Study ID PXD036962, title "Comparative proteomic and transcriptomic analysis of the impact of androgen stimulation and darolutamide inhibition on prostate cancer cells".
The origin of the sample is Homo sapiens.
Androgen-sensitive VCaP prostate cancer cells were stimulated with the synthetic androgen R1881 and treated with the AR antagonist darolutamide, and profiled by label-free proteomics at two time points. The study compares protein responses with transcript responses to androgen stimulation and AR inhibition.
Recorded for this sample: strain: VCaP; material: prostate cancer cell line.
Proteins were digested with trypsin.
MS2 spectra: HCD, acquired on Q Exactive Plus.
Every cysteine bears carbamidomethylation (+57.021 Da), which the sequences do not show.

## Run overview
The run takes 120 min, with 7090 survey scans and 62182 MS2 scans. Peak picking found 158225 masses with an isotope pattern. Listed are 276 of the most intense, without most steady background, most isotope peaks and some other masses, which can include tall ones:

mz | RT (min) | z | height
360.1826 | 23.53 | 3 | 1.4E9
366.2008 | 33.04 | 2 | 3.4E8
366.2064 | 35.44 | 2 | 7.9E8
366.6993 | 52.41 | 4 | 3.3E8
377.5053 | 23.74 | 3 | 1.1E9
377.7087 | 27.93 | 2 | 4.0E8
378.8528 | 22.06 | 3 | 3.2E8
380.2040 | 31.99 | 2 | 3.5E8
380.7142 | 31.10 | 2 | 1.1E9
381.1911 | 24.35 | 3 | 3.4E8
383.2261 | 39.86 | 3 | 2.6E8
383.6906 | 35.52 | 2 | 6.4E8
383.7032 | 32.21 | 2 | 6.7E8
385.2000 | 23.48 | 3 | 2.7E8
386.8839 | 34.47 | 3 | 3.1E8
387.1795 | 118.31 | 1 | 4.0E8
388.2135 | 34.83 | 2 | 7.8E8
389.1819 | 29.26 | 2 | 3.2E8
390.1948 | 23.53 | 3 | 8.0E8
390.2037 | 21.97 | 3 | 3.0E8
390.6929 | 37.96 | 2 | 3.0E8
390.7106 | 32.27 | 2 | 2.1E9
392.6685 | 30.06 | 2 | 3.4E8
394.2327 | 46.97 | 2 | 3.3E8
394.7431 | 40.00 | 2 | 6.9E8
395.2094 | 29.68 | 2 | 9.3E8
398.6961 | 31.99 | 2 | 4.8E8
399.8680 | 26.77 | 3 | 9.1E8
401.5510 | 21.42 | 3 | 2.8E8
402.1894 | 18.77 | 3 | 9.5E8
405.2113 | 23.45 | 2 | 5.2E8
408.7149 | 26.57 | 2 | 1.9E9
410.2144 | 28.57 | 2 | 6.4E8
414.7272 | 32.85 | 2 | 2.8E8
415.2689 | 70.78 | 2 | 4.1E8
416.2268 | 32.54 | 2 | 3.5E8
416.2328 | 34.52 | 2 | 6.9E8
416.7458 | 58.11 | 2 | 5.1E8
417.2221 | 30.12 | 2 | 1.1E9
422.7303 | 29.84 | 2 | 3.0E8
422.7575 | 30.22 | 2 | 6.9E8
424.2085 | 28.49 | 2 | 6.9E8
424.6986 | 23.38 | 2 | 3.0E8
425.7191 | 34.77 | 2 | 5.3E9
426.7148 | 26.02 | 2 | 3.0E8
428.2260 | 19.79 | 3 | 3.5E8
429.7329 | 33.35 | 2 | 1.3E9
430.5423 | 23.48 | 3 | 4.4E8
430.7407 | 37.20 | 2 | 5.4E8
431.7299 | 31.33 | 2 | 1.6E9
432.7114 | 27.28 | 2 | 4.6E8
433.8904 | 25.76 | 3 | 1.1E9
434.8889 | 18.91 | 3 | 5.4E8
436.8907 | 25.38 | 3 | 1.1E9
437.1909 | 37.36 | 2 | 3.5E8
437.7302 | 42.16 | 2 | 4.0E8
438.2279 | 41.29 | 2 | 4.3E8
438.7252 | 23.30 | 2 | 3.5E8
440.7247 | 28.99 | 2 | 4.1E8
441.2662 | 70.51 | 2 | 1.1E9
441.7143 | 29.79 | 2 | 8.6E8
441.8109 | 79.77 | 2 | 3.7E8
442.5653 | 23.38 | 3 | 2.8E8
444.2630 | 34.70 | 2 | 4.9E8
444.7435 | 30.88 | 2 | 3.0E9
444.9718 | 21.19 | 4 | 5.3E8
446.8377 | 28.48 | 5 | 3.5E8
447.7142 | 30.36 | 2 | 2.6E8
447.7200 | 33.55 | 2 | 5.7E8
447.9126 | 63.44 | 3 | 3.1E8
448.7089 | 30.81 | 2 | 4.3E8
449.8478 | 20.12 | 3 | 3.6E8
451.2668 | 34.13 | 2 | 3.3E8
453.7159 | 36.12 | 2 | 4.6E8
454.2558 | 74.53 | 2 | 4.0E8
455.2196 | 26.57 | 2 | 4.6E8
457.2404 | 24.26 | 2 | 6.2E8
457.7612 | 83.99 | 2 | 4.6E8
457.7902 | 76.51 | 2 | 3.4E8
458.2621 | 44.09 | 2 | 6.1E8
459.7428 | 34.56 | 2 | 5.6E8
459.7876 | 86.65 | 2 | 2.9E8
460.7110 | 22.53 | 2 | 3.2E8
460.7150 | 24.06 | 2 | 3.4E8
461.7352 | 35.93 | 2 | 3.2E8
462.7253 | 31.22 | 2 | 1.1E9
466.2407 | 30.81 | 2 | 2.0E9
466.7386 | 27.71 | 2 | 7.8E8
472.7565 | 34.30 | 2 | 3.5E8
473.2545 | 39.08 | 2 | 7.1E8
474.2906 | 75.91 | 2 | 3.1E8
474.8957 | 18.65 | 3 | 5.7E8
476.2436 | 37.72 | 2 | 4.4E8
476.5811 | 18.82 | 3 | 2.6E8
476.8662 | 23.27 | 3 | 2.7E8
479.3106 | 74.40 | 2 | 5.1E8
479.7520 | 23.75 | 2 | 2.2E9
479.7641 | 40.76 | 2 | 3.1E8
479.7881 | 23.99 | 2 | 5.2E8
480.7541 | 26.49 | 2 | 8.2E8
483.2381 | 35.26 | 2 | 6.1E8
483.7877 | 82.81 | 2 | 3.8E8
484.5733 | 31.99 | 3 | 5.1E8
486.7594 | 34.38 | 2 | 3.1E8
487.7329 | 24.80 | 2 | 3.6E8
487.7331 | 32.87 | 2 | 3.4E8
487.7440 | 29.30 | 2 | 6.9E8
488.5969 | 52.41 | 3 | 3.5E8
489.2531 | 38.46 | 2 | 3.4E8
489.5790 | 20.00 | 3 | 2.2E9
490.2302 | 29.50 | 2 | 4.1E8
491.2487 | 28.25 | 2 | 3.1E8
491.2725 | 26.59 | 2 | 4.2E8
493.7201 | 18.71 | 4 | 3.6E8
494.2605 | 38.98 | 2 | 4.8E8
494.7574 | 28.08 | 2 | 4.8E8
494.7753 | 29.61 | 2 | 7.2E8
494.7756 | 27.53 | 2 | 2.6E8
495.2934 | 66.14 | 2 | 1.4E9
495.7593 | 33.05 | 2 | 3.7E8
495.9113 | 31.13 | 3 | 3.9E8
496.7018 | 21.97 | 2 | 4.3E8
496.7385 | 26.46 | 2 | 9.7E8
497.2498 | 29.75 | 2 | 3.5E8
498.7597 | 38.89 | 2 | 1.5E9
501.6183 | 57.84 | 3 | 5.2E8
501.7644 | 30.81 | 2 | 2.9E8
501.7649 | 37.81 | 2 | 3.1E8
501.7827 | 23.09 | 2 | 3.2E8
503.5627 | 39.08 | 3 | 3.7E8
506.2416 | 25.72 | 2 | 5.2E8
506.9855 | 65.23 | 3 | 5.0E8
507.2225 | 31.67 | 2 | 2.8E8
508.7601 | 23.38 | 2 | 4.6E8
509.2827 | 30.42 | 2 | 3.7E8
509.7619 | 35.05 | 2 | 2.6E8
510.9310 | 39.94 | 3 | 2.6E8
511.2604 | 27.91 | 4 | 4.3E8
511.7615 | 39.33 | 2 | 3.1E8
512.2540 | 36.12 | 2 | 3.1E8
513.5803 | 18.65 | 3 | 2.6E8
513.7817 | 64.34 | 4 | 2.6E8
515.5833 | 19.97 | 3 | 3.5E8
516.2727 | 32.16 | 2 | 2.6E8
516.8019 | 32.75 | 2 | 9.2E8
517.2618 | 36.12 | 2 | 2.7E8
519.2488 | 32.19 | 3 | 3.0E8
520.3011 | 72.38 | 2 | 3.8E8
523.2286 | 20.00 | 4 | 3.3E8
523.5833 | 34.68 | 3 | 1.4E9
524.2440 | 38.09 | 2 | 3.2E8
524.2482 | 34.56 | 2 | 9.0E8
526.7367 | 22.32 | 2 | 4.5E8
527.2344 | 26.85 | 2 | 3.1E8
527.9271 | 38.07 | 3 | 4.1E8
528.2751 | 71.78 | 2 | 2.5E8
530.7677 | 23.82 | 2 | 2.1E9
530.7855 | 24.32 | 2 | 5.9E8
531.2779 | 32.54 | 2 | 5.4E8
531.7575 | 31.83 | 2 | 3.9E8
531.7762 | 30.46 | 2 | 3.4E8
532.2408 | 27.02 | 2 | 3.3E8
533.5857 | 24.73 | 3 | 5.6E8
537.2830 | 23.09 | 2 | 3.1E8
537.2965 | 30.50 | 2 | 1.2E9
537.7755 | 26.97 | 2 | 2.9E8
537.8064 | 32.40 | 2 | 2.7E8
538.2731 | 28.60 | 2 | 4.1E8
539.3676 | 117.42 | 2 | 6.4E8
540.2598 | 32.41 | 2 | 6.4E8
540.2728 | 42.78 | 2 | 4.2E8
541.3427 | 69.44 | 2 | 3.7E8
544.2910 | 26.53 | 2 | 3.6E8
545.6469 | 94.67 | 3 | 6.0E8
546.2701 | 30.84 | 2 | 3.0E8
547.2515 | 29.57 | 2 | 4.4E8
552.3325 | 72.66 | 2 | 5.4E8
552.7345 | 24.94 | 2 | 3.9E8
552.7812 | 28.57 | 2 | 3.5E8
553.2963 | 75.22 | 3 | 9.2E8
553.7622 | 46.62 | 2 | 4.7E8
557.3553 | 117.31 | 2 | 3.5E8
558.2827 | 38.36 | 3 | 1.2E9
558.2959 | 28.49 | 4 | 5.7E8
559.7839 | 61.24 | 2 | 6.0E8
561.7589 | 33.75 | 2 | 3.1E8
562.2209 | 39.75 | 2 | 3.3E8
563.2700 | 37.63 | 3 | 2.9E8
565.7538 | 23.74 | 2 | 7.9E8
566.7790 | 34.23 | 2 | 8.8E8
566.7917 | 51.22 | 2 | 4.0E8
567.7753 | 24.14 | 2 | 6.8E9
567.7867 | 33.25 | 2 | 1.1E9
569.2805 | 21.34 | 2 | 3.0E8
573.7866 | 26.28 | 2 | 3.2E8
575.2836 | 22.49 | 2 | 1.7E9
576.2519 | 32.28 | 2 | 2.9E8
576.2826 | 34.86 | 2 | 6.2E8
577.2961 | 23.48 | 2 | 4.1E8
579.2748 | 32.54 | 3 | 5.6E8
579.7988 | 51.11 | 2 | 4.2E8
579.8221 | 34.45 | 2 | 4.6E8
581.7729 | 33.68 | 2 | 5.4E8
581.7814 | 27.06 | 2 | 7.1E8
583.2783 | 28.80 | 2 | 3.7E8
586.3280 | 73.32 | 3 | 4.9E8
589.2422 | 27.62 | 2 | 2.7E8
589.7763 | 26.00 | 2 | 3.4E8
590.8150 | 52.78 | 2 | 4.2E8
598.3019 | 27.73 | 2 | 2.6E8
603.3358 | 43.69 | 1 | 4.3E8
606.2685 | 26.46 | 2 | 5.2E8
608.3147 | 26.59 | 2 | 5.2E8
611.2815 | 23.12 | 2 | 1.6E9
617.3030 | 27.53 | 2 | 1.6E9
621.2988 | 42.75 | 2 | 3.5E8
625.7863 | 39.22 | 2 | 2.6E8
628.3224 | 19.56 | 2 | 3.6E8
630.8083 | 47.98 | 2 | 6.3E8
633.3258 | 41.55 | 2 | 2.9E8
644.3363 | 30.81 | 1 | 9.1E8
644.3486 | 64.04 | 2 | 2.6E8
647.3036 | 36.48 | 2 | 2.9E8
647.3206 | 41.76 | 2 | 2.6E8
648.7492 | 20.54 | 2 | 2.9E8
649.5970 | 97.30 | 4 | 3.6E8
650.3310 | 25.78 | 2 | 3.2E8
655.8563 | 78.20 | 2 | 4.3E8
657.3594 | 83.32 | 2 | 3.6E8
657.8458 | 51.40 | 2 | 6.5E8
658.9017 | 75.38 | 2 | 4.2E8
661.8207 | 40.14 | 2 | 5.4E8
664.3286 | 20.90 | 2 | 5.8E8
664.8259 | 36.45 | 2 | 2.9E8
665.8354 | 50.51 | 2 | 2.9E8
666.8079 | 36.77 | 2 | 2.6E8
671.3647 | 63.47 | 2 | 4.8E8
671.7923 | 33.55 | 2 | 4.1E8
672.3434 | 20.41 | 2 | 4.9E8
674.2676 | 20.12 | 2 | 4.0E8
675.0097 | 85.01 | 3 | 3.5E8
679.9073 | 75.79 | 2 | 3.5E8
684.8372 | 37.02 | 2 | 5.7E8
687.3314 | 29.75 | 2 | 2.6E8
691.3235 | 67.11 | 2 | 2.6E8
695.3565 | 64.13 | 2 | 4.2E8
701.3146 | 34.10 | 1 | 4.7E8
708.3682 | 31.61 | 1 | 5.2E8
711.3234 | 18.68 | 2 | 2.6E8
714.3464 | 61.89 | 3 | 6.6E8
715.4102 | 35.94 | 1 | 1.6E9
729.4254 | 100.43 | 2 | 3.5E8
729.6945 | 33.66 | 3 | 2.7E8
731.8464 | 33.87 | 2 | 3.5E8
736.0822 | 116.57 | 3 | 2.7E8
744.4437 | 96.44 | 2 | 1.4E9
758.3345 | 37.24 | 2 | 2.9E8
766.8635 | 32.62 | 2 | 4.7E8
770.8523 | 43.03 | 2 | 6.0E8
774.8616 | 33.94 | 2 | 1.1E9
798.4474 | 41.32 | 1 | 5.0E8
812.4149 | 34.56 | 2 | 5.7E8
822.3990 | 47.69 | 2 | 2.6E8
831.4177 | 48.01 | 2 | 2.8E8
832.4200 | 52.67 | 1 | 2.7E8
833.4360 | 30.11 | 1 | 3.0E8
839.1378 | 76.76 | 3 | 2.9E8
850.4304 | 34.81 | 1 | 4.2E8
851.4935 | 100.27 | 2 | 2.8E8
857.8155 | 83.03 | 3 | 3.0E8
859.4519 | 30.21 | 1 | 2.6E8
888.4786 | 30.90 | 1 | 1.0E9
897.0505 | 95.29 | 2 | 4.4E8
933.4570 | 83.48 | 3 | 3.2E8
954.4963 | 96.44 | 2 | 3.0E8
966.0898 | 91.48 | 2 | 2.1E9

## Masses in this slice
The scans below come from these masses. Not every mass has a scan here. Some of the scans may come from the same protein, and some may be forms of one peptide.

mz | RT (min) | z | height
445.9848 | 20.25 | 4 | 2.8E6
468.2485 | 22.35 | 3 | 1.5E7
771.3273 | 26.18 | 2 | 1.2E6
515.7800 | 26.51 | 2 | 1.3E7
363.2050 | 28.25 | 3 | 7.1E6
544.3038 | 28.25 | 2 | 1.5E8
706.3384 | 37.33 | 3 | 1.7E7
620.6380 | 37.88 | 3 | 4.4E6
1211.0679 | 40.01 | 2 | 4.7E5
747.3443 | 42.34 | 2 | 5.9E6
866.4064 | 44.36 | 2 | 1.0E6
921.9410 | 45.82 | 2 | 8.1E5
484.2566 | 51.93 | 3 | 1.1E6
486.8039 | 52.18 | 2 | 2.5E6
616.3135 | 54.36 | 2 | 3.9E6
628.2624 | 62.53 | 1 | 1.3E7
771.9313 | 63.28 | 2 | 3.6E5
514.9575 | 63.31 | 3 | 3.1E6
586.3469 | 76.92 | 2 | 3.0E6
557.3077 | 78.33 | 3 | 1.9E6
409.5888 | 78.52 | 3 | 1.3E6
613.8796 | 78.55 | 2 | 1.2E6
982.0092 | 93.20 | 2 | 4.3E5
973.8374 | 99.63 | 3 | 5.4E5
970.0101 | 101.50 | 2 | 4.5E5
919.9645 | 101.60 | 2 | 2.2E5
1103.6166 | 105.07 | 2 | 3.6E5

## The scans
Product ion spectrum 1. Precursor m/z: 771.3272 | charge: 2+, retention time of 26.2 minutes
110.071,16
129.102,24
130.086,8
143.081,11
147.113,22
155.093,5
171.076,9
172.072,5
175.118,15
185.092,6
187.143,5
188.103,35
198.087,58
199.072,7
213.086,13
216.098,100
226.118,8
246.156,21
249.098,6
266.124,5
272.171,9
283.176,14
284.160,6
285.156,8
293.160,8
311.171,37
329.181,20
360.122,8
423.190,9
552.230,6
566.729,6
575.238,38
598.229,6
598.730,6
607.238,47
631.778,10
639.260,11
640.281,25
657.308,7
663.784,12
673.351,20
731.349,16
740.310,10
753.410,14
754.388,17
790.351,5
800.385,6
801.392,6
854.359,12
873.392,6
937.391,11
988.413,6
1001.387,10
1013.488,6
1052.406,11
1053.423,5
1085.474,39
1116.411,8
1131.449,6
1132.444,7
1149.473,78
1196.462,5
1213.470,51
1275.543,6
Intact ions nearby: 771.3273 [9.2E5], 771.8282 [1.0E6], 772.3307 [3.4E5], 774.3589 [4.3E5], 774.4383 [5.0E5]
Peptide matches:
1. NTLPDM[Oxidation]NTSEM[Oxidation]EK (0.99)
From: TBC1 domain family member 4 (TBC1D4, O60343)
Peak assignments: 129.10 [y1-H2O], 130.09 [y1-NH3], 147.11 [y1], 185.09 [internal PD-CO], 188.10 [a2], 198.09 [b2-H2O], 199.07 [b2-NH3], 213.09 [internal PD], 216.10 [b2], 311.17 [b3-H2O], 329.18 [b3], 360.12 [internal PDM[Oxidation]], 423.19 [y3], 552.23 [y4], 575.24 [y10-CH4SO^2], 598.23 [y10-H2O^2], 598.73 [y10-NH3^2], 607.24 [y10^2], 631.78 [y11-CH4SO^2], 639.26 [y5], 663.78 [y11^2], 740.31 [y6], 790.35 [y7-CH4SO], 854.36 [y7], 937.39 [y8-CH4SO], 1001.39 [y8], 1116.41 [y9], 1149.47 [y10-CH4SO], 1213.47 [y10]

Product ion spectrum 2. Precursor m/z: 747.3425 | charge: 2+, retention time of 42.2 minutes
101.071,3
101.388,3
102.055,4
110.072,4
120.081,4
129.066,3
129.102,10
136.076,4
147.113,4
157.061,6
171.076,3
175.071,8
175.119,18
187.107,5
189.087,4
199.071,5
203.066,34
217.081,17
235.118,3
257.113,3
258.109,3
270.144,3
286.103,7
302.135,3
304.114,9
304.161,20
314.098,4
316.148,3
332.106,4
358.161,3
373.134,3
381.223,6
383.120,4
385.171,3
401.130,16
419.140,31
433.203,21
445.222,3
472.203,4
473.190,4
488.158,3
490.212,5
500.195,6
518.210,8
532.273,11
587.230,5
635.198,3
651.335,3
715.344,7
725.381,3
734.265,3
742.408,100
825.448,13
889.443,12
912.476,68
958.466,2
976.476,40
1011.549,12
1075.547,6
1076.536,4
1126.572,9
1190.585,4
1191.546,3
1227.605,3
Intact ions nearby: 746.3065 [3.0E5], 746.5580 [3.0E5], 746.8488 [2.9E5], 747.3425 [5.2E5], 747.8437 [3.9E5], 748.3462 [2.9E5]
Peptide matches:
1. SDTDVSM[Oxidation]PLVEER (0.99)
From: Queuosine 5'-phosphate N-glycosylase/hydrolase (QNG1, Q5T6V5)
Peak assignments: 102.06 [immonium E], 175.07 [a2], 175.12 [y1], 187.11 [internal VS], 189.09 [internal DT-CO], 199.07 [internal DT-H2O], 203.07 [b2], 217.08 [internal DT], 286.10 [b3-H2O], 302.14 [internal DVS], 304.11 [b3], 304.16 [y2], 314.10 [internal DTD-H2O], 316.15 [internal TDV], 332.11 [internal DTD], 358.16 [internal VEE], 401.13 [b4-H2O], 419.14 [b4], 433.20 [y3], 445.22 [y7^2], 490.21 [a5], 500.20 [b5-H2O], 518.21 [b5], 532.27 [y4], 587.23 [b6-H2O], 715.34 [parent-CH4SO^2], 725.38 [y6-NH3], 734.27 [b7-H2O], 742.41 [y6], 825.45 [y7-CH4SO], 889.44 [y7], 912.48 [y8-CH4SO], 958.47 [y8-H2O], 976.48 [y8], 1011.55 [y9-CH4SO], 1075.55 [y9], 1126.57 [y10-CH4SO]

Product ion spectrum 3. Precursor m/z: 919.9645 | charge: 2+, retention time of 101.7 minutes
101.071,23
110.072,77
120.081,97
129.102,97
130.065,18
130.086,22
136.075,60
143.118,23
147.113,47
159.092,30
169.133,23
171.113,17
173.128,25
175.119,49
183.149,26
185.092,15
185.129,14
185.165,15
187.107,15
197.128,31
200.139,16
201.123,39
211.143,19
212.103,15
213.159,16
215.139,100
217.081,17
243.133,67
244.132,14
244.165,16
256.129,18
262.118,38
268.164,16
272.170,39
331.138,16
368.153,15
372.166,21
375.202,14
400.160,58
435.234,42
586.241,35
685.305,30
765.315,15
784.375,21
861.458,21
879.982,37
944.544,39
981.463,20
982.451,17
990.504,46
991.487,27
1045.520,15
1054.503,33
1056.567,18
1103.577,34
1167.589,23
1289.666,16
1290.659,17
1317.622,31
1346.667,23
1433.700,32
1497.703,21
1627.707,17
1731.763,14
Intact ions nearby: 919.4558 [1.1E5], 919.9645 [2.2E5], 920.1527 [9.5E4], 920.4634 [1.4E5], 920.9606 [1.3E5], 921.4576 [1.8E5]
Peptide matches:
1. EIVSGWLEM[Oxidation]LMVYPR (0.60)
2. EIVSGWLEMLM[Oxidation]VYPR (0.40)
From: Myosin phosphatase Rho-interacting protein (MPRIP, Q6WCQ1)
Peak assignments, taking the likeliest candidate: 136.08 [immonium Y], 159.09 [immonium W], 175.12 [y1], 215.14 [a2], 243.13 [b2], 272.17 [y2], 331.14 [internal SGW], 435.23 [y3], 861.46 [y7-CH4SO], 990.50 [y8-CH4SO], 1054.50 [y8], 1167.59 [y9], 1289.67 [y10-CH4SO], 1290.66 [y10-CH4SO+i]

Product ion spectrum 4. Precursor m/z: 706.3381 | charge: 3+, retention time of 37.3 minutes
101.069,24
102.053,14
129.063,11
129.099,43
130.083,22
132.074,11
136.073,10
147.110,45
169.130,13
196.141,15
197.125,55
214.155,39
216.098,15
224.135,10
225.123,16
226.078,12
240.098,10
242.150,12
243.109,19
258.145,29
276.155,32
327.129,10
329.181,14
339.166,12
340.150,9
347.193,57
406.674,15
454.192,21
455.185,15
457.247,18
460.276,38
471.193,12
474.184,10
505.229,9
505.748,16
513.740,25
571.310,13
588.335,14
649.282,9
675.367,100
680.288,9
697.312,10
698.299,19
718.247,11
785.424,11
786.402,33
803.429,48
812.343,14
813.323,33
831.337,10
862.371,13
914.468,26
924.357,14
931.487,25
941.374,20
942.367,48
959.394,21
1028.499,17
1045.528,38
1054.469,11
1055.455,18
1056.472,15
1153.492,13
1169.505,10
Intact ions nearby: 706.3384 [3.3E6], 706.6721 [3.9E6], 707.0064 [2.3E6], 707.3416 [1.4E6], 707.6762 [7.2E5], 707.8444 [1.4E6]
Peptide matches:
1. QLDDKDDEINQQSQLAEK (0.99)
From: Kinesin heavy chain isoform 5C (KIF5C, O60282)
Peak assignments: 214.16 [a2], 216.10 [internal QS], 225.12 [b2-NH3], 242.15 [b2], 243.11 [internal NQ], 258.15 [y2-H2O], 276.16 [y2], 329.18 [a3], 339.17 [b3-H2O], 340.15 [b3-NH3], 347.19 [y3], 406.67 [b7-H2O^2], 454.19 [b4-H2O], 460.28 [y4], 471.19 [b8-H2O^2], 474.18 [internal DDKD], 571.31 [y5-NH3], 588.34 [y5], 649.28 [b11-NH3^2], 675.37 [y6], 697.31 [b6-H2O], 698.30 [b6-NH3], 786.40 [y7-NH3], 803.43 [y7], 812.34 [b7-H2O], 813.32 [b7-NH3], 931.49 [y8], 942.37 [b8-NH3], 959.39 [b8], 1028.50 [y9-NH3], 1045.53 [y9], 1054.47 [b9-H2O], 1055.46 [b9-NH3], 1169.51 [b10-NH3]

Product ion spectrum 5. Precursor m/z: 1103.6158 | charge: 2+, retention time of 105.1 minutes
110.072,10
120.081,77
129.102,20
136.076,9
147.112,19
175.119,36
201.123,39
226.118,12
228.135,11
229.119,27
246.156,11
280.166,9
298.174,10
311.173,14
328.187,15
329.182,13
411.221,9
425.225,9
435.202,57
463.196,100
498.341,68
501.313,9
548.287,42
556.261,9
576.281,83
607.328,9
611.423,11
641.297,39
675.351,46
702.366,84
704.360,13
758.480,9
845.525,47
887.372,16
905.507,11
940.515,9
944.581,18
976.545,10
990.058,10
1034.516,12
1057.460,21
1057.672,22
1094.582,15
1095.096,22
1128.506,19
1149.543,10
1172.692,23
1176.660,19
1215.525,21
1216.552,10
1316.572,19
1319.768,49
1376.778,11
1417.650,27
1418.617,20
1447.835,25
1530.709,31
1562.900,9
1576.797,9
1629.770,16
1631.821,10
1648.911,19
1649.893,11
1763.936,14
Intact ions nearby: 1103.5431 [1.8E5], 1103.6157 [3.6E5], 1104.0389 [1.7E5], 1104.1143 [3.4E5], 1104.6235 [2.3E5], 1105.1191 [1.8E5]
Peptide matches:
1. DIVTESNKFDLVSFIPLLR (0.99)
From: Protein VAC14 homolog (VAC14, Q08AM6)
Peak assignments: 120.08 [immonium F], 175.12 [y1], 201.12 [a2], 229.12 [b2], 328.19 [b3], 411.22 [b4-H2O], 498.34 [y4], 611.42 [y5], 758.48 [y6], 845.53 [y7], 944.58 [y8], 1034.52 [b9], 1057.67 [y9], 1095.10 [parent-NH3^2], 1149.54 [b10], 1172.69 [y10], 1319.77 [y11]

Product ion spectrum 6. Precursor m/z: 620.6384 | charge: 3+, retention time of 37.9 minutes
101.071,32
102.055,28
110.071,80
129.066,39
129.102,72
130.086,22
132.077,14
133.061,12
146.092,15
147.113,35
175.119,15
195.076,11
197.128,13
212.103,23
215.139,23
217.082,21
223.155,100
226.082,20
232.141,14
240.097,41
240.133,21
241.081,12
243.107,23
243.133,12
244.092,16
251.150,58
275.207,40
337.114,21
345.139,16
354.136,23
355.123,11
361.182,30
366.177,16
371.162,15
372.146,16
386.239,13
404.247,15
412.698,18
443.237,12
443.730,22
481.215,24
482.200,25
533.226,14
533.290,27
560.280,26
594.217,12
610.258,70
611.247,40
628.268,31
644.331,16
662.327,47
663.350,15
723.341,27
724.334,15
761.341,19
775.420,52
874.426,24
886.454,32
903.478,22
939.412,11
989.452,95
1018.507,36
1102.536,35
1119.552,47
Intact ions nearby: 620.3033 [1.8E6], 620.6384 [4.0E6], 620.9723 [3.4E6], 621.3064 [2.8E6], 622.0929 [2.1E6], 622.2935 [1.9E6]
Peptide matches:
1. QQNQEITDQLEEEKK (0.99)
From: Golgin subfamily A member 2 (GOLGA2, Q08379)
Peak assignments: 101.07 [a1], 102.06 [immonium E], 129.10 [y1-H2O], 130.09 [y1-NH3], 147.11 [y1], 197.13 [internal IT-H2O], 215.14 [internal IT], 217.08 [internal TD], 240.10 [b2-NH3], 243.11 [internal QN], 243.13 [internal EI], 244.09 [internal DQ], 275.21 [y2], 345.14 [internal TDQ], 354.14 [b3-NH3], 386.24 [y3-H2O], 404.25 [y3], 443.24 [y7-H2O^2], 443.73 [y7-NH3^2], 481.22 [b4-H2O], 482.20 [b4-NH3], 533.29 [y4], 560.28 [y9^2], 610.26 [b5-H2O], 611.25 [b5-NH3], 628.27 [b5], 644.33 [y5-H2O], 662.33 [y5], 723.34 [b6-H2O], 724.33 [b6-NH3], 775.42 [y6], 886.45 [y7-NH3], 903.48 [y7], 939.41 [b8-H2O], 1018.51 [y8], 1102.54 [y9-NH3], 1119.55 [y9]

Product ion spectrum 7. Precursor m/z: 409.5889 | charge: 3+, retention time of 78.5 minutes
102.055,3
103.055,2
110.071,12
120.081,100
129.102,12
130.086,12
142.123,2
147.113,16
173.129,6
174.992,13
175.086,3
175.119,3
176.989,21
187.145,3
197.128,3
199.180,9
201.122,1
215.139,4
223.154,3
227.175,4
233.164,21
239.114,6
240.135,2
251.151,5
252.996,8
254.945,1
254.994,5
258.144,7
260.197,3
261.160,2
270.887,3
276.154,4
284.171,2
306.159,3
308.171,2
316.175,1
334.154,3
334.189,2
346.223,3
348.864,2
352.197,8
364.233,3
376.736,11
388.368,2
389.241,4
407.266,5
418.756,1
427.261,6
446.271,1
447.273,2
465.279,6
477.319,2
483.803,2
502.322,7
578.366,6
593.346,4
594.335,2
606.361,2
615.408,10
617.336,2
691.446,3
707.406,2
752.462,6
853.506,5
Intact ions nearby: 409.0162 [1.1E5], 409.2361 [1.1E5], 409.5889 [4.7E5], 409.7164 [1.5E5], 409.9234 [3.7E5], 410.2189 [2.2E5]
Peptide matches:
1. FLLTHLLLEK (0.99)
From: Retinol dehydrogenase 11 (RDH11, Q8TC12)
Peak assignments: 102.06 [immonium E], 110.07 [immonium H], 120.08 [immonium F], 129.10 [y1-H2O], 130.09 [y1-NH3], 147.11 [y1], 187.15 [internal LT-CO], 197.13 [internal LT-H2O], 199.18 [internal LL-CO], 215.14 [internal LT], 223.15 [internal HL-CO], 227.18 [internal LL], 233.16 [a2], 239.11 [internal TH], 251.15 [internal HL], 258.14 [y2-H2O], 261.16 [b2], 276.15 [y2], 334.19 [internal LTH-H2O], 352.20 [internal LTH], 364.23 [internal HLL], 376.74 [y6^2], 389.24 [y3], 427.26 [y7^2], 465.28 [internal LLTH], 477.32 [internal HLLL], 483.80 [y8^2], 502.32 [y4], 594.34 [b5-H2O], 615.41 [y5], 752.46 [y6], 853.51 [y7]

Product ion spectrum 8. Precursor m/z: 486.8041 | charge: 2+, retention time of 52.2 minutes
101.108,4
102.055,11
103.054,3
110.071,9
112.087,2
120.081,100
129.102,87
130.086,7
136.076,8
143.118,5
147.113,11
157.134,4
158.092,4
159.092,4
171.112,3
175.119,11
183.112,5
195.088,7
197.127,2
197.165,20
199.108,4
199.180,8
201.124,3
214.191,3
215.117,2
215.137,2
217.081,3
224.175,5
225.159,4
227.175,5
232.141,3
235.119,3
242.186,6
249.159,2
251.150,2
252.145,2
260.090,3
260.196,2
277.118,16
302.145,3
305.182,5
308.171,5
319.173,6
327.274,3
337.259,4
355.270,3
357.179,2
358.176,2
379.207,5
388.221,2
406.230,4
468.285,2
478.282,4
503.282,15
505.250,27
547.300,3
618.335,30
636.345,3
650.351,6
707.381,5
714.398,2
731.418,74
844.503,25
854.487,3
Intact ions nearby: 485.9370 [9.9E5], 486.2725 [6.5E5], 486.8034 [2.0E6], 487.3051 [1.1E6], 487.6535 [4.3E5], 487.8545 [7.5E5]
Peptide matches:
1. KILIWSGR (0.99)
From: Protein FAM162A (FAM162A, Q96A26)
Peak assignments: 101.11 [a1], 112.09 [immonium R-NH3], 158.09 [y1-NH3], 159.09 [immonium W], 175.12 [y1], 214.19 [a2], 215.12 [y2-NH3], 224.18 [b2-H2O], 225.16 [b2-NH3], 232.14 [y2], 242.19 [b2], 302.15 [y3-NH3], 319.17 [y3], 327.27 [a3], 337.26 [b3-H2O], 355.27 [b3], 505.25 [y4], 618.34 [y5], 714.40 [y6-NH3], 731.42 [y6], 844.50 [y7]

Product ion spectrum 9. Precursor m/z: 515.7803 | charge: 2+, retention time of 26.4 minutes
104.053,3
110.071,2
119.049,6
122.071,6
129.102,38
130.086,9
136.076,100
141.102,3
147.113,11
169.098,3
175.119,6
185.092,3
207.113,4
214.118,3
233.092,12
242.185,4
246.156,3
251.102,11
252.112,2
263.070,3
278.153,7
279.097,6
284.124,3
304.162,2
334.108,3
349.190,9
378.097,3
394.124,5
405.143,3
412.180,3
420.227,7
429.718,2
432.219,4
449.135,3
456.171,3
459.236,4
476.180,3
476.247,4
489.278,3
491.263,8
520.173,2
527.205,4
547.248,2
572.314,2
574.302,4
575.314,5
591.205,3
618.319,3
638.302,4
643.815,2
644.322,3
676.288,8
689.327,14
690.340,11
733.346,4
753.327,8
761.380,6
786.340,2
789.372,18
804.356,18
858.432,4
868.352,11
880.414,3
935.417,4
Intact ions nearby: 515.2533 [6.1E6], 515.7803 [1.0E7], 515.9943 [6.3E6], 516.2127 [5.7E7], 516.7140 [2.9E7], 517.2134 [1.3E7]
Peptide matches:
1. LKIEDQER (0.90)
From: Kinesin heavy chain isoform 5C (KIF5C, O60282)
Peak assignments: 175.12 [y1], 242.19 [b2], 304.16 [y2], 432.22 [y3], 459.24 [y7^2], 547.25 [y4], 676.29 [y5], 789.37 [y6]
Further peaks fit a co-eluting peptide: YDDM[Oxidation]AAAMK, charge 2, m/z 516.21; its peaks: 147.11 [y1], 278.15 [y2], 279.10 [b2], 349.19 [y3], 394.12 [b3], 420.23 [y4], 491.26 [y5], 638.30 [y6], 753.33 [y7], 868.35 [y8]

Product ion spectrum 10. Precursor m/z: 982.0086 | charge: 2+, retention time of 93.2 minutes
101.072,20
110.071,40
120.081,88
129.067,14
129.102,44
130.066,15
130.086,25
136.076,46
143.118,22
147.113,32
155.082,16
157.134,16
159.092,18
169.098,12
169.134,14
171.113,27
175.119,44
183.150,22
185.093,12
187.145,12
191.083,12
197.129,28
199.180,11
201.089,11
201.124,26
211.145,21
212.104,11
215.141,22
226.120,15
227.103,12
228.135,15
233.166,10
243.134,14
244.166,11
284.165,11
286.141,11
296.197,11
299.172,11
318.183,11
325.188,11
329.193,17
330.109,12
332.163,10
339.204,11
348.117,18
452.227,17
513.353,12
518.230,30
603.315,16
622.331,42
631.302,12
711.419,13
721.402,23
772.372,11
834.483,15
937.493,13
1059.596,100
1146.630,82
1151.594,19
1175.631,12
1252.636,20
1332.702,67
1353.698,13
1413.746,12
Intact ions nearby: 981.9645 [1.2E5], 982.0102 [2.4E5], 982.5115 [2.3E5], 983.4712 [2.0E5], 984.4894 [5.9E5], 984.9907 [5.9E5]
Peptide matches:
1. GLEW[Dioxidation]LWSPQIVGLYNR (0.90)
From: Plakophilin-3 (PKP3, Q9Y446)
Peak assignments: 101.07 [immonium Q], 136.08 [immonium Y], 143.12 [a2], 159.09 [immonium W], 171.11 [b2], 175.12 [y1], 339.20 [internal PQI], 452.23 [y3], 518.23 [b4], 603.32 [a5], 622.33 [y5], 631.30 [b5], 721.40 [y6], 834.48 [y7], 1059.60 [y9], 1146.63 [y10], 1332.70 [y11]

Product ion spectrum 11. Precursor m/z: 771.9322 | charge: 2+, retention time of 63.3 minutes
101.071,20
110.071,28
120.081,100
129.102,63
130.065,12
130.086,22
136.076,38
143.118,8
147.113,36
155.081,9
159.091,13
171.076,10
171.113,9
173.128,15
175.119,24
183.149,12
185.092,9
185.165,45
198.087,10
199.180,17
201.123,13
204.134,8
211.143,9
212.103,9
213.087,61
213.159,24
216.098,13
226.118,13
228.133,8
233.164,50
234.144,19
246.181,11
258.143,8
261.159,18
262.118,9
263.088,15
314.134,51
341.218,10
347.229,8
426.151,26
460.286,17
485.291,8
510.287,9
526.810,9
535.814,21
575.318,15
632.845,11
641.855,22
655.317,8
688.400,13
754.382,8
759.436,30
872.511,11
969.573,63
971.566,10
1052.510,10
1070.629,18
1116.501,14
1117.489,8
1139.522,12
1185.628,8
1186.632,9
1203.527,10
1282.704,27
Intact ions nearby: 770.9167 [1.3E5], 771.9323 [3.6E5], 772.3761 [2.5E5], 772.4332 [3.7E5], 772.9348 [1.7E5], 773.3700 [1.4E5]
Peptide matches:
1. LFPDTPLALDANKK (0.99)
From: Interleukin enhancer-binding factor 3 (ILF3, Q12906)
Peak assignments: 120.08 [immonium F], 129.10 [y1-H2O], 130.09 [y1-NH3], 147.11 [y1], 233.16 [a2], 261.16 [b2], 314.13 [internal PDT], 460.29 [y4], 485.29 [y9^2], 526.81 [y10-H2O^2], 535.81 [y10^2], 575.32 [y5], 632.85 [y12-H2O^2], 641.86 [y12^2], 688.40 [y6], 759.44 [y7], 872.51 [y8], 969.57 [y9], 1070.63 [y10], 1282.70 [y12]

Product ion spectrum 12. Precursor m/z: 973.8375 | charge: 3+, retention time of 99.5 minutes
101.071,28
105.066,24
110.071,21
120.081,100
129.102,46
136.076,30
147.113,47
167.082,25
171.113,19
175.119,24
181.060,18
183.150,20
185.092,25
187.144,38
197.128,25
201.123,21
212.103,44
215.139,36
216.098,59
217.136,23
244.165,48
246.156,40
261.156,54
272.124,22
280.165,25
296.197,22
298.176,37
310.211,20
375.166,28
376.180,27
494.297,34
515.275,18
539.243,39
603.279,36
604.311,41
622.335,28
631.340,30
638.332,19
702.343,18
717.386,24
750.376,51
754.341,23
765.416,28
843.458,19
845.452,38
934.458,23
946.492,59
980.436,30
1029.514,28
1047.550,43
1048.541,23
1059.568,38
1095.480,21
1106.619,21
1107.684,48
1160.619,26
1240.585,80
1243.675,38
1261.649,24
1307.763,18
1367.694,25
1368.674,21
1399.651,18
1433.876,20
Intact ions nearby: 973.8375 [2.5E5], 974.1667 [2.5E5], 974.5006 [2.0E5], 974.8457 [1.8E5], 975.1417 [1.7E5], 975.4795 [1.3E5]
Peptide matches:
1. KSQTTGFPSLITIFSAPNYLDVYN[Deamidated]NK (0.80)
2. KSQTTGFPSLITIFSAPNYLDVYNN[Deamidated]K (0.10)
3. something else (0.10)
From: Protein phosphatase 3 catalytic subunit alpha (PPP3CA, Q08209) (or a close relative)
Peak assignments, taking the likeliest candidate: 101.07 [immonium Q], 120.08 [immonium F], 129.10 [y1-H2O], 136.08 [immonium Y], 147.11 [y1], 261.16 [y2], 280.17 [internal PSL-H2O], 298.18 [internal PSL], 375.17 [internal PNY], 376.18 [y3], 515.28 [b10-H2O^2], 539.24 [y4], 603.28 [internal PNYLD], 622.34 [b12-H2O^2], 631.34 [b12^2], 702.34 [internal PNYLDV], 750.38 [b7], 934.46 [b9], 1047.55 [b10], 1160.62 [b11], 1240.59 [y10], 1243.68 [b12-H2O]

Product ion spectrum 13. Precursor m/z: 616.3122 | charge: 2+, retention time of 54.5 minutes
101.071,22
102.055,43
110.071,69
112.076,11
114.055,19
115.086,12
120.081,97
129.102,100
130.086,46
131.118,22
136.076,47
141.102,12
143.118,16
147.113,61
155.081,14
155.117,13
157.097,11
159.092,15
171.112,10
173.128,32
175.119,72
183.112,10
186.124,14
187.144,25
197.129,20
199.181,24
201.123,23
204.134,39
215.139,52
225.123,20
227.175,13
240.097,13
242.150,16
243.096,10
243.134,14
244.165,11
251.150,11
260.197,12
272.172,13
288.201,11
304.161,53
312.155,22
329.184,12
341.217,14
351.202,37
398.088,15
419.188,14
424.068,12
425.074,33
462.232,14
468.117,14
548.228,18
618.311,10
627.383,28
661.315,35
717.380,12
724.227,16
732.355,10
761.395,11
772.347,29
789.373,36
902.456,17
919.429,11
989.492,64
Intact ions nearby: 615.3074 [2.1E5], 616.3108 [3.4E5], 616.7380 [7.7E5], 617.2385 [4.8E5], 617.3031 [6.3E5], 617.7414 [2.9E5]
Peptide matches:
1. ELSIQIEDER (0.99)
From: Cingulin (CGN, Q9P2M7)
Peak assignments: 101.07 [immonium Q], 102.06 [a1], 175.12 [y1], 215.14 [a2], 225.12 [b2-H2O], 243.13 [b2], 304.16 [y2], 312.16 [b3-H2O], 329.18 [internal SIQ], 419.19 [y3], 548.23 [y4], 661.32 [y5], 772.35 [y6-NH3], 789.37 [y6], 902.46 [y7], 989.49 [y8]

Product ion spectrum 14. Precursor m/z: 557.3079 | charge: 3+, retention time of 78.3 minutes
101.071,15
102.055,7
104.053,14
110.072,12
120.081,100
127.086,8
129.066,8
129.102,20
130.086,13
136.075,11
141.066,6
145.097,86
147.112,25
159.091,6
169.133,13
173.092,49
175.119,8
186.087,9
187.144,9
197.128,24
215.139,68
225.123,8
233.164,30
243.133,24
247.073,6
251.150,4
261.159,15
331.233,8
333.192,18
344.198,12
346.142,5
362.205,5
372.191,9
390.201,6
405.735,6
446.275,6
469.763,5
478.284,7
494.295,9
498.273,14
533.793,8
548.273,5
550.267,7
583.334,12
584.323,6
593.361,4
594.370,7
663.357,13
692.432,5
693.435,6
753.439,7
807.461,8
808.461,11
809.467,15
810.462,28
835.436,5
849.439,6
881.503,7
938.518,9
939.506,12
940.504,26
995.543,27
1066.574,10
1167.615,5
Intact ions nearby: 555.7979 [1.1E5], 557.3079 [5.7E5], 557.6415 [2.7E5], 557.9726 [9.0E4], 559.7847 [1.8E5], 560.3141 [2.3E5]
Peptide matches:
1. ELFLTAGGAGGLHLWK (0.99)
From: Dynein axonemal assembly factor 10 (DNAAF10, Q96MX6)
Peak assignments: 101.07 [internal AG-CO], 102.06 [a1], 110.07 [immonium H], 120.08 [immonium F], 129.07 [internal AG], 129.10 [y1-H2O], 130.09 [y1-NH3], 145.10 [internal TA-CO], 147.11 [y1], 159.09 [immonium W], 173.09 [internal TA], 186.09 [internal AGG], 215.14 [a2], 225.12 [b2-H2O], 233.16 [internal LF-CO], 243.13 [b2], 251.15 [internal LH], 261.16 [internal LF], 333.19 [y2], 362.21 [a3], 372.19 [b3-H2O], 390.20 [b3], 405.74 [y7^2], 446.28 [y3], 469.76 [y9^2], 498.27 [y10^2], 533.79 [y11^2], 583.33 [y4], 753.44 [y6], 810.46 [y7], 881.50 [y8], 938.52 [y9], 995.54 [y10], 1066.57 [y11], 1167.62 [y12]

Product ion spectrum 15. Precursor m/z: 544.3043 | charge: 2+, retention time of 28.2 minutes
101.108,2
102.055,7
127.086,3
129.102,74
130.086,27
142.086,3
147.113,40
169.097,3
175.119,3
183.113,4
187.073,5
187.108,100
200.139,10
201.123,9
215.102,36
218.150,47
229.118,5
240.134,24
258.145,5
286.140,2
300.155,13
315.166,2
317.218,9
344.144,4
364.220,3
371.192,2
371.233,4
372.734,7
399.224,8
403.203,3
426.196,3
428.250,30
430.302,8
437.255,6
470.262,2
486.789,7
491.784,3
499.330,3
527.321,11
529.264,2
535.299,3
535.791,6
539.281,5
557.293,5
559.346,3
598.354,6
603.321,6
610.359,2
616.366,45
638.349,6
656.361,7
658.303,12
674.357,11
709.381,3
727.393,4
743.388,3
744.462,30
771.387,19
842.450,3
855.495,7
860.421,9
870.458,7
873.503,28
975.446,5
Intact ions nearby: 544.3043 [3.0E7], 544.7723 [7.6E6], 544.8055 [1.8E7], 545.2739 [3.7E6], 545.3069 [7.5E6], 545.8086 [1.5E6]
Peptide matches:
1. DVEKGELVAK (0.99)
From: Retinol dehydrogenase 11 (RDH11, Q8TC12)
Peak assignments: 101.11 [immonium K], 102.06 [immonium E], 129.10 [y1-H2O], 130.09 [y1-NH3], 147.11 [y1], 187.07 [internal GE], 187.11 [a2], 200.14 [y2-H2O], 201.12 [y2-NH3], 215.10 [b2], 218.15 [y2], 240.13 [internal EK-H2O], 258.15 [internal EK], 300.16 [internal GEL], 315.17 [internal EKG], 317.22 [y3], 344.14 [b3], 364.22 [y7-NH3^2], 372.73 [y7^2], 399.22 [internal GELV], 428.25 [y8-H2O^2], 430.30 [y4], 437.26 [y8^2], 486.79 [y9^2], 529.26 [b5], 535.30 [parent-H2O^2], 535.79 [parent-NH3^2], 559.35 [y5], 598.35 [y6-H2O], 616.37 [y6], 658.30 [b6], 743.39 [a7], 744.46 [y7], 771.39 [b7], 855.50 [y8-H2O], 870.46 [b8], 873.50 [y8]
Further peaks fit a co-eluting peptide: LDGEASINNR, charge 2, m/z 544.77; its peaks: 175.12 [y1], 229.12 [b2], 286.14 [b3], 403.20 [y3], 603.32 [y5], 674.36 [y6], 860.42 [y8], 975.45 [y9]

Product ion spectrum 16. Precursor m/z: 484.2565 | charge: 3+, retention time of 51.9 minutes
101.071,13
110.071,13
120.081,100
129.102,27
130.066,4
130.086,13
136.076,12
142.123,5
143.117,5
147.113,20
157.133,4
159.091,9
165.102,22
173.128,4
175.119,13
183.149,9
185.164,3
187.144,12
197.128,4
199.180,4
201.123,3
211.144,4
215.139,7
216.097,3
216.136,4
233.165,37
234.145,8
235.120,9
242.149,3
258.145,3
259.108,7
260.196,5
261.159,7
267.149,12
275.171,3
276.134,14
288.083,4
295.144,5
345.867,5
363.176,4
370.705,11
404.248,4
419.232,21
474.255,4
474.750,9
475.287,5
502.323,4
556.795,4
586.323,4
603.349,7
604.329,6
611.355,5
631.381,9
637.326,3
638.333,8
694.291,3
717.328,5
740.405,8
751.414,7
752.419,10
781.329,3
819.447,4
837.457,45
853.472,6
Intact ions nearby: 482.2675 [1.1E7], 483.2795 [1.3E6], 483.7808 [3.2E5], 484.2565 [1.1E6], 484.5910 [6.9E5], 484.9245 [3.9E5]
Peptide matches: unidentified

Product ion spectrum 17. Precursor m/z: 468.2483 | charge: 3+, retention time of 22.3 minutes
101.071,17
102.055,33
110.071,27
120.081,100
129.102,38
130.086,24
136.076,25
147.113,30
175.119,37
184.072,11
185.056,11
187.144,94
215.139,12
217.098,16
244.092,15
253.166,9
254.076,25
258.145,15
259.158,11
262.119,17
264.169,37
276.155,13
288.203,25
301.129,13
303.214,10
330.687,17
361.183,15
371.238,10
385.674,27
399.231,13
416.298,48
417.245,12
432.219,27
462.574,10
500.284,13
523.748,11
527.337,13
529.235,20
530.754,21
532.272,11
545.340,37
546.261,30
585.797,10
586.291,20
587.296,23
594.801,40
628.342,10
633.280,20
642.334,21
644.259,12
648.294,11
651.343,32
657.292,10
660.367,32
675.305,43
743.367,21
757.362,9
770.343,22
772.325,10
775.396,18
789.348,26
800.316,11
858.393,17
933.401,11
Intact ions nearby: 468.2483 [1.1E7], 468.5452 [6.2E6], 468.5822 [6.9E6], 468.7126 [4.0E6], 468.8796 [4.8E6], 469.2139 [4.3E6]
Peptide matches:
1. TLREQDDELRK (0.99)
From: Plakophilin-3 (PKP3, Q9Y446)
Peak assignments: 101.07 [immonium Q], 102.06 [immonium E], 129.10 [y1-H2O], 130.09 [y1-NH3], 147.11 [y1], 187.14 [a2], 215.14 [b2], 244.09 [internal QD], 264.17 [y4-H2O^2], 303.21 [y2], 330.69 [y5^2], 371.24 [b3], 416.30 [y3], 462.57 [parent-NH3^3], 500.28 [b4], 529.24 [internal REQD], 545.34 [y4], 585.80 [y9-H2O^2], 586.29 [y9-NH3^2], 594.80 [y9^2], 628.34 [b5], 642.33 [y10-H2O^2], 651.34 [y10^2], 660.37 [y5], 743.37 [b6], 775.40 [y6], 858.39 [b7]
Further peaks fit a co-eluting peptide: FNENAADR, charge 2, m/z 468.71; its peaks: 175.12 [y1], 262.12 [b2], 361.18 [y3], 432.22 [y4], 546.26 [y5], 675.31 [y6], 789.35 [y7]

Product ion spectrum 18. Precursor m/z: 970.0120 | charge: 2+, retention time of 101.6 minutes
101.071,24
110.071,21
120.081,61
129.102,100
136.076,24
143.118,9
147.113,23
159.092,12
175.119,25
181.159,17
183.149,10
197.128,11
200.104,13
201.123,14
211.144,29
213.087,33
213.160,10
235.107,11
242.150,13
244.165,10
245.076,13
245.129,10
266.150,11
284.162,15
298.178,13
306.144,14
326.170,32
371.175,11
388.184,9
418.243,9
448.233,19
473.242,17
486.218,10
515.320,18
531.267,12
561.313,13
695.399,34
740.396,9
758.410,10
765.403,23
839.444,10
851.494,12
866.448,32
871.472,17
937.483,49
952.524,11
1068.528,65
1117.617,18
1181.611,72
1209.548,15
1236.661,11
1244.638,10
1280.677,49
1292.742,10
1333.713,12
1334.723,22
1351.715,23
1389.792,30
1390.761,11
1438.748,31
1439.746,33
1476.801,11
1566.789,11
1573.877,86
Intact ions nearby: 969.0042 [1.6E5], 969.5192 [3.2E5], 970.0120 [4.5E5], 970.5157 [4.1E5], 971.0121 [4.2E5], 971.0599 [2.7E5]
Peptide matches:
1. LSTAQSAVLMATGFIWSR (0.99)
From: Mitochondrial pyruvate carrier 2 (MPC2, O95563)
Peak assignments: 101.07 [immonium Q], 120.08 [immonium F], 159.09 [immonium W], 175.12 [y1], 200.10 [internal AQ], 201.12 [b2], 213.16 [internal VL], 245.13 [internal LM], 284.16 [b3-H2O], 306.14 [internal TGF], 388.18 [internal STAQ], 448.23 [y3], 561.31 [y4], 740.40 [b8-H2O], 758.41 [b8], 765.40 [y6], 866.45 [y7], 937.48 [y8], 1068.53 [y9], 1181.61 [y10], 1280.68 [y11], 1333.71 [y12-H2O], 1351.72 [y12], 1438.75 [y13], 1439.75 [y13+i]

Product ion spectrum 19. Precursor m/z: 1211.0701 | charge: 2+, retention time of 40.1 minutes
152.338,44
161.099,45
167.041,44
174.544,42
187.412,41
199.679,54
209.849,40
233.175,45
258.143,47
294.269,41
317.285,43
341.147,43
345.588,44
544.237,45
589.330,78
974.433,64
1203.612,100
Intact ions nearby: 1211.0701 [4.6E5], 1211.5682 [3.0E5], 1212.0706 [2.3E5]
Peptide matches:
1. ASEQETAKEEDGSVELESQVQK (0.60)
2. something else (0.40)
From: Protein ARK2N (ARK2N, Q96B23), if the peptide is right
Peak assignments: 258.14 [y2-NH3], 589.33 [y5], 974.43 [b9], 1203.61 [y11]

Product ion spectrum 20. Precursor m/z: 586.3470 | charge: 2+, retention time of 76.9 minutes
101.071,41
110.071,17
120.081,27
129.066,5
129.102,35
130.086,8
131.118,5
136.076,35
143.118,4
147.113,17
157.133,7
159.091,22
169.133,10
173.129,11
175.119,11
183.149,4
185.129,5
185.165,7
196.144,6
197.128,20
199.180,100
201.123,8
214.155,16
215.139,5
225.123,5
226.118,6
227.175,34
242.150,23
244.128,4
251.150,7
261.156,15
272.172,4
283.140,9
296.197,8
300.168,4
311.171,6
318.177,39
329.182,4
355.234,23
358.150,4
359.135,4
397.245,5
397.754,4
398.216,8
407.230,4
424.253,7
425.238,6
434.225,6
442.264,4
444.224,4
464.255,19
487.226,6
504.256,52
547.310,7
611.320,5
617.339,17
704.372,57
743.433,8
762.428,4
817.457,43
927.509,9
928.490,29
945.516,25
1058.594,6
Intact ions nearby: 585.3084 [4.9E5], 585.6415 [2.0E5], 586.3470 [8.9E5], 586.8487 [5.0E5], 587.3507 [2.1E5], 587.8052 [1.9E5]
Peptide matches:
1. LLQISLWGNK (0.99)
From: Damage-control phosphatase ARMT1 (ARMT1, Q9H993)
Peak assignments: 101.07 [immonium Q], 129.10 [y1-H2O], 130.09 [y1-NH3], 147.11 [y1], 159.09 [immonium W], 173.13 [internal IS-CO], 199.18 [a2], 201.12 [internal IS], 214.16 [internal LQ-CO], 227.18 [b2], 242.15 [internal LQ], 244.13 [y2-NH3], 261.16 [y2], 300.17 [y3-H2O], 311.17 [internal QIS-H2O], 318.18 [y3], 329.18 [internal QIS], 355.23 [b3], 358.15 [internal WGN], 442.26 [internal LQIS], 444.22 [internal SLWG], 464.26 [y8-H2O^2], 487.23 [y4-NH3], 504.26 [y4], 617.34 [y5], 704.37 [y6], 817.46 [y7], 927.51 [y8-H2O], 928.49 [y8-NH3], 945.52 [y8], 1058.59 [y9]

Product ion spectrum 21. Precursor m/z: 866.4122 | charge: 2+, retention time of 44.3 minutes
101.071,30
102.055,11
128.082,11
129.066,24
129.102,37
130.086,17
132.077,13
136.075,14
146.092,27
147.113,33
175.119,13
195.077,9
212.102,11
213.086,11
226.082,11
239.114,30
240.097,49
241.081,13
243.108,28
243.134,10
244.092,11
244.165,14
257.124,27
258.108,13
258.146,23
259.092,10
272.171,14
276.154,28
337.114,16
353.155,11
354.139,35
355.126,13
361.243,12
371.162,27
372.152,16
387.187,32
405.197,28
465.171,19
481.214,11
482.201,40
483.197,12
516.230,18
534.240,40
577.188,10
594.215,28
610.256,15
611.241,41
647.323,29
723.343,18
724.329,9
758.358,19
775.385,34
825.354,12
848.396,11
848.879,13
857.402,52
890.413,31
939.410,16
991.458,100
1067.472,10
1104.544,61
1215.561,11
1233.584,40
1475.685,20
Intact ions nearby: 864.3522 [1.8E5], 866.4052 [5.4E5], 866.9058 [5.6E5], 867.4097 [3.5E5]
Relative to scan 6, the neutral mass is about 128.08 Da lighter. The peaks in common include that scan's y1. Moved by the same mass: that scan's y4 to 405.20 (y3 here), y5 to 534.24 (y4 here), y6 to 647.32 (y5 here), y7 to 775.39 (y6 here), y8 to 890.41 (y7 here).
Peptide matches:
1. QQNQEITDQLEEEK (0.90)
From: Golgin subfamily A member 2 (GOLGA2, Q08379)
Peak assignments: 101.07 [a1], 102.06 [immonium E], 129.10 [y1-H2O], 130.09 [y1-NH3], 147.11 [y1], 239.11 [b2-H2O], 240.10 [b2-NH3], 241.08 [internal EE-H2O], 243.11 [internal QN], 243.13 [internal EI], 244.09 [internal DQ], 257.12 [b2], 258.11 [internal QE], 258.15 [y2-H2O], 259.09 [internal EE], 276.15 [y2], 353.16 [b3-H2O], 354.14 [b3-NH3], 371.16 [b3], 372.15 [internal NQE], 387.19 [y3-H2O], 405.20 [y3], 481.21 [b4-H2O], 482.20 [b4-NH3], 516.23 [y4-H2O], 534.24 [y4], 610.26 [b5-H2O], 611.24 [b5-NH3], 647.32 [y5], 723.34 [b6-H2O], 724.33 [b6-NH3], 758.36 [y6-NH3], 775.39 [y6], 857.40 [parent-H2O^2], 890.41 [y7], 939.41 [b8-H2O], 991.46 [y8], 1067.47 [b9-H2O], 1104.54 [y9], 1215.56 [y10-H2O], 1233.58 [y10], 1475.69 [y12]

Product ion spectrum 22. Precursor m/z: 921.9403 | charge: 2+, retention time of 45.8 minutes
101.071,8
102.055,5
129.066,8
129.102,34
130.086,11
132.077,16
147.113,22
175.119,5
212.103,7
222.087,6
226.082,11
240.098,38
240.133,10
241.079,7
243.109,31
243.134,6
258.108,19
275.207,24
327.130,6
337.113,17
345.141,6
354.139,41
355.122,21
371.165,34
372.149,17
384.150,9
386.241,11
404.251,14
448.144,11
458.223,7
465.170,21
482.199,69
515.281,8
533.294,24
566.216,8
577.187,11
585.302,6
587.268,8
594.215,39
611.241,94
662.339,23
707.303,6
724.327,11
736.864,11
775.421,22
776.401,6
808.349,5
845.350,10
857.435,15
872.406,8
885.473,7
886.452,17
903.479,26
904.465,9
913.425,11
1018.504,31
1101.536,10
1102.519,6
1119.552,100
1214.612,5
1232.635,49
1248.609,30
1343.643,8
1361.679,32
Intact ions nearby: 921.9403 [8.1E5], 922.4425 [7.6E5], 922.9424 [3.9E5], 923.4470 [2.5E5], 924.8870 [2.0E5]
Against scan 6, this peptide measures about 17.03 Da lighter. Recurring here: that scan's y2, y3, y4, y5, y6, y7, y8 and y9. Shifted by that mass: that scan's b5 to 611.24.
Peptide matches:
1. [Gln->pyro-Glu]-QQNQEITDQLEEEKK (0.99)
From: Golgin subfamily A member 2 (GOLGA2, Q08379)
Peak assignments: 101.07 [immonium Q], 102.06 [immonium E], 129.10 [y1-H2O], 130.09 [y1-NH3], 147.11 [y1], 212.10 [a2], 222.09 [b2-H2O], 240.10 [b2], 243.11 [internal QN], 243.13 [internal EI], 258.11 [internal QE], 275.21 [y2], 327.13 [internal TDQ-H2O], 337.11 [b3-NH3], 345.14 [internal TDQ], 354.14 [b3], 371.17 [internal QNQ], 372.15 [internal NQE], 386.24 [y3-H2O], 404.25 [y3], 458.22 [internal ITDQ], 465.17 [b4-NH3], 482.20 [b4], 515.28 [y4-H2O], 533.29 [y4], 594.22 [b5-NH3], 611.24 [b5], 662.34 [y5], 707.30 [b6-NH3], 724.33 [b6], 736.86 [y12-NH3^2], 775.42 [y6], 808.35 [b7-NH3], 885.47 [y7-H2O], 886.45 [y7-NH3], 903.48 [y7], 913.43 [parent-NH3^2], 1018.50 [y8], 1101.54 [y9-H2O], 1102.52 [y9-NH3], 1119.55 [y9], 1232.64 [y10], 1361.68 [y11]

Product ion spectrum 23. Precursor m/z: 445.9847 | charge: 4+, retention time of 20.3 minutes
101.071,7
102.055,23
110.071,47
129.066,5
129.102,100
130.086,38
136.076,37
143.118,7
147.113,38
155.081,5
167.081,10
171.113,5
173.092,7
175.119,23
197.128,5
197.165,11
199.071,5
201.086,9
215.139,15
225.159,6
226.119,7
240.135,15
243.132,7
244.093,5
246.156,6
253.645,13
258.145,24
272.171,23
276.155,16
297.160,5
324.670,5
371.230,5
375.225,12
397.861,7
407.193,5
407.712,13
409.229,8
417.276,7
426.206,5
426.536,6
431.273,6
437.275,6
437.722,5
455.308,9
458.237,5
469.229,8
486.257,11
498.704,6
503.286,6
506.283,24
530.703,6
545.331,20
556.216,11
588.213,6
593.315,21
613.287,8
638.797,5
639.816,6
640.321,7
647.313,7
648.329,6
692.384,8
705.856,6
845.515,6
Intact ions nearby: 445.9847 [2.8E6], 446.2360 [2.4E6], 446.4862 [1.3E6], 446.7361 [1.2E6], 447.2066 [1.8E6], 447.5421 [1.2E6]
Peptide matches:
1. KLEDQNKENHGLVEK (0.99)
From: Unconventional myosin-Vc (MYO5C, Q9NQX4)
Peak assignments: 101.07 [immonium Q], 102.06 [immonium E], 110.07 [immonium H], 129.10 [y1-H2O], 130.09 [y1-NH3], 147.11 [y1], 225.16 [b2-NH3], 258.15 [y2-H2O], 276.16 [y2], 371.23 [b3], 375.23 [y3], 469.23 [b4-NH3], 486.26 [b4], 545.33 [y5], 638.80 [b11-NH3^2], 647.31 [b11^2], 705.86 [y12^2]

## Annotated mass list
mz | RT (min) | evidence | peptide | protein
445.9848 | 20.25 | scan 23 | KLEDQNKENHGLVEK | MYO5C
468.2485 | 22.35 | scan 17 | TLREQDDELRK | PKP3
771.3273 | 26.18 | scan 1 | NTLPDM[Oxidation]NTSEM[Oxidation]EK | TBC1D4
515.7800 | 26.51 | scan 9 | LKIEDQER | KIF5C
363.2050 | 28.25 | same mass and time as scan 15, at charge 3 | DVEKGELVAK | RDH11
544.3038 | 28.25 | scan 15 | DVEKGELVAK | RDH11
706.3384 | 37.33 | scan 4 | QLDDKDDEINQQSQLAEK | KIF5C
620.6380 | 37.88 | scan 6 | QQNQEITDQLEEEKK | GOLGA2
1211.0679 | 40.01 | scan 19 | ASEQETAKEEDGSVELESQVQK (uncertain) | ARK2N, if the peptide is right
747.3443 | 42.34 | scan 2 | SDTDVSM[Oxidation]PLVEER | QNG1
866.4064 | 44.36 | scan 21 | QQNQEITDQLEEEK | GOLGA2
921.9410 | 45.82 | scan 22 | [Gln->pyro-Glu]-QQNQEITDQLEEEKK | GOLGA2
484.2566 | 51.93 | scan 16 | unassigned | -
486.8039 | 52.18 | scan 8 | KILIWSGR | FAM162A
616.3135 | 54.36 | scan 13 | ELSIQIEDER | CGN
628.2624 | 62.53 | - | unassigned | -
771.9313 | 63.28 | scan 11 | LFPDTPLALDANKK | ILF3
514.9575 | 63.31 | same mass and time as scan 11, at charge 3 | LFPDTPLALDANKK | ILF3
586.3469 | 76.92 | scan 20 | LLQISLWGNK | ARMT1
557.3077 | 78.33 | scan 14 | ELFLTAGGAGGLHLWK | DNAAF10
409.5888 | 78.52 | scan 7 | FLLTHLLLEK | RDH11
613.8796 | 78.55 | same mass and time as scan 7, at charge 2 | FLLTHLLLEK | RDH11
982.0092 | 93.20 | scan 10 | GLEW[Dioxidation]LWSPQIVGLYNR | PKP3
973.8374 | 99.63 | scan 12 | KSQTTGFPSLITIFSAPNYLDVYN[Deamidated]NK (site uncertain) | PPP3CA (or a close relative)
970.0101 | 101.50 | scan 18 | LSTAQSAVLMATGFIWSR | MPC2
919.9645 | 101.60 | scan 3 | EIVSGWLEM[Oxidation]LMVYPR (site uncertain) | MPRIP
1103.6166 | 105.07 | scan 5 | DIVTESNKFDLVSFIPLLR | VAC14

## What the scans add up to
- Scans 4 and 9: 2 peptides of Kinesin heavy chain isoform 5C (KIF5C, O60282). These scans cover residues 427-444 and 756-763 of its 957 residues.
- Scans 6, 21 and 22: 2 peptides of Golgin subfamily A member 2 (GOLGA2, Q08379). These scans cover residues 189-203 of its 1002 residues.
- Scans 7 and 15: 2 peptides of Retinol dehydrogenase 11 (RDH11, Q8TC12). These scans cover residues 74-83 and 154-163 of its 318 residues.
- Scans 10 and 17: 2 peptides of Plakophilin-3 (PKP3, Q9Y446). These scans cover residues 411-421 and 598-613 of its 797 residues.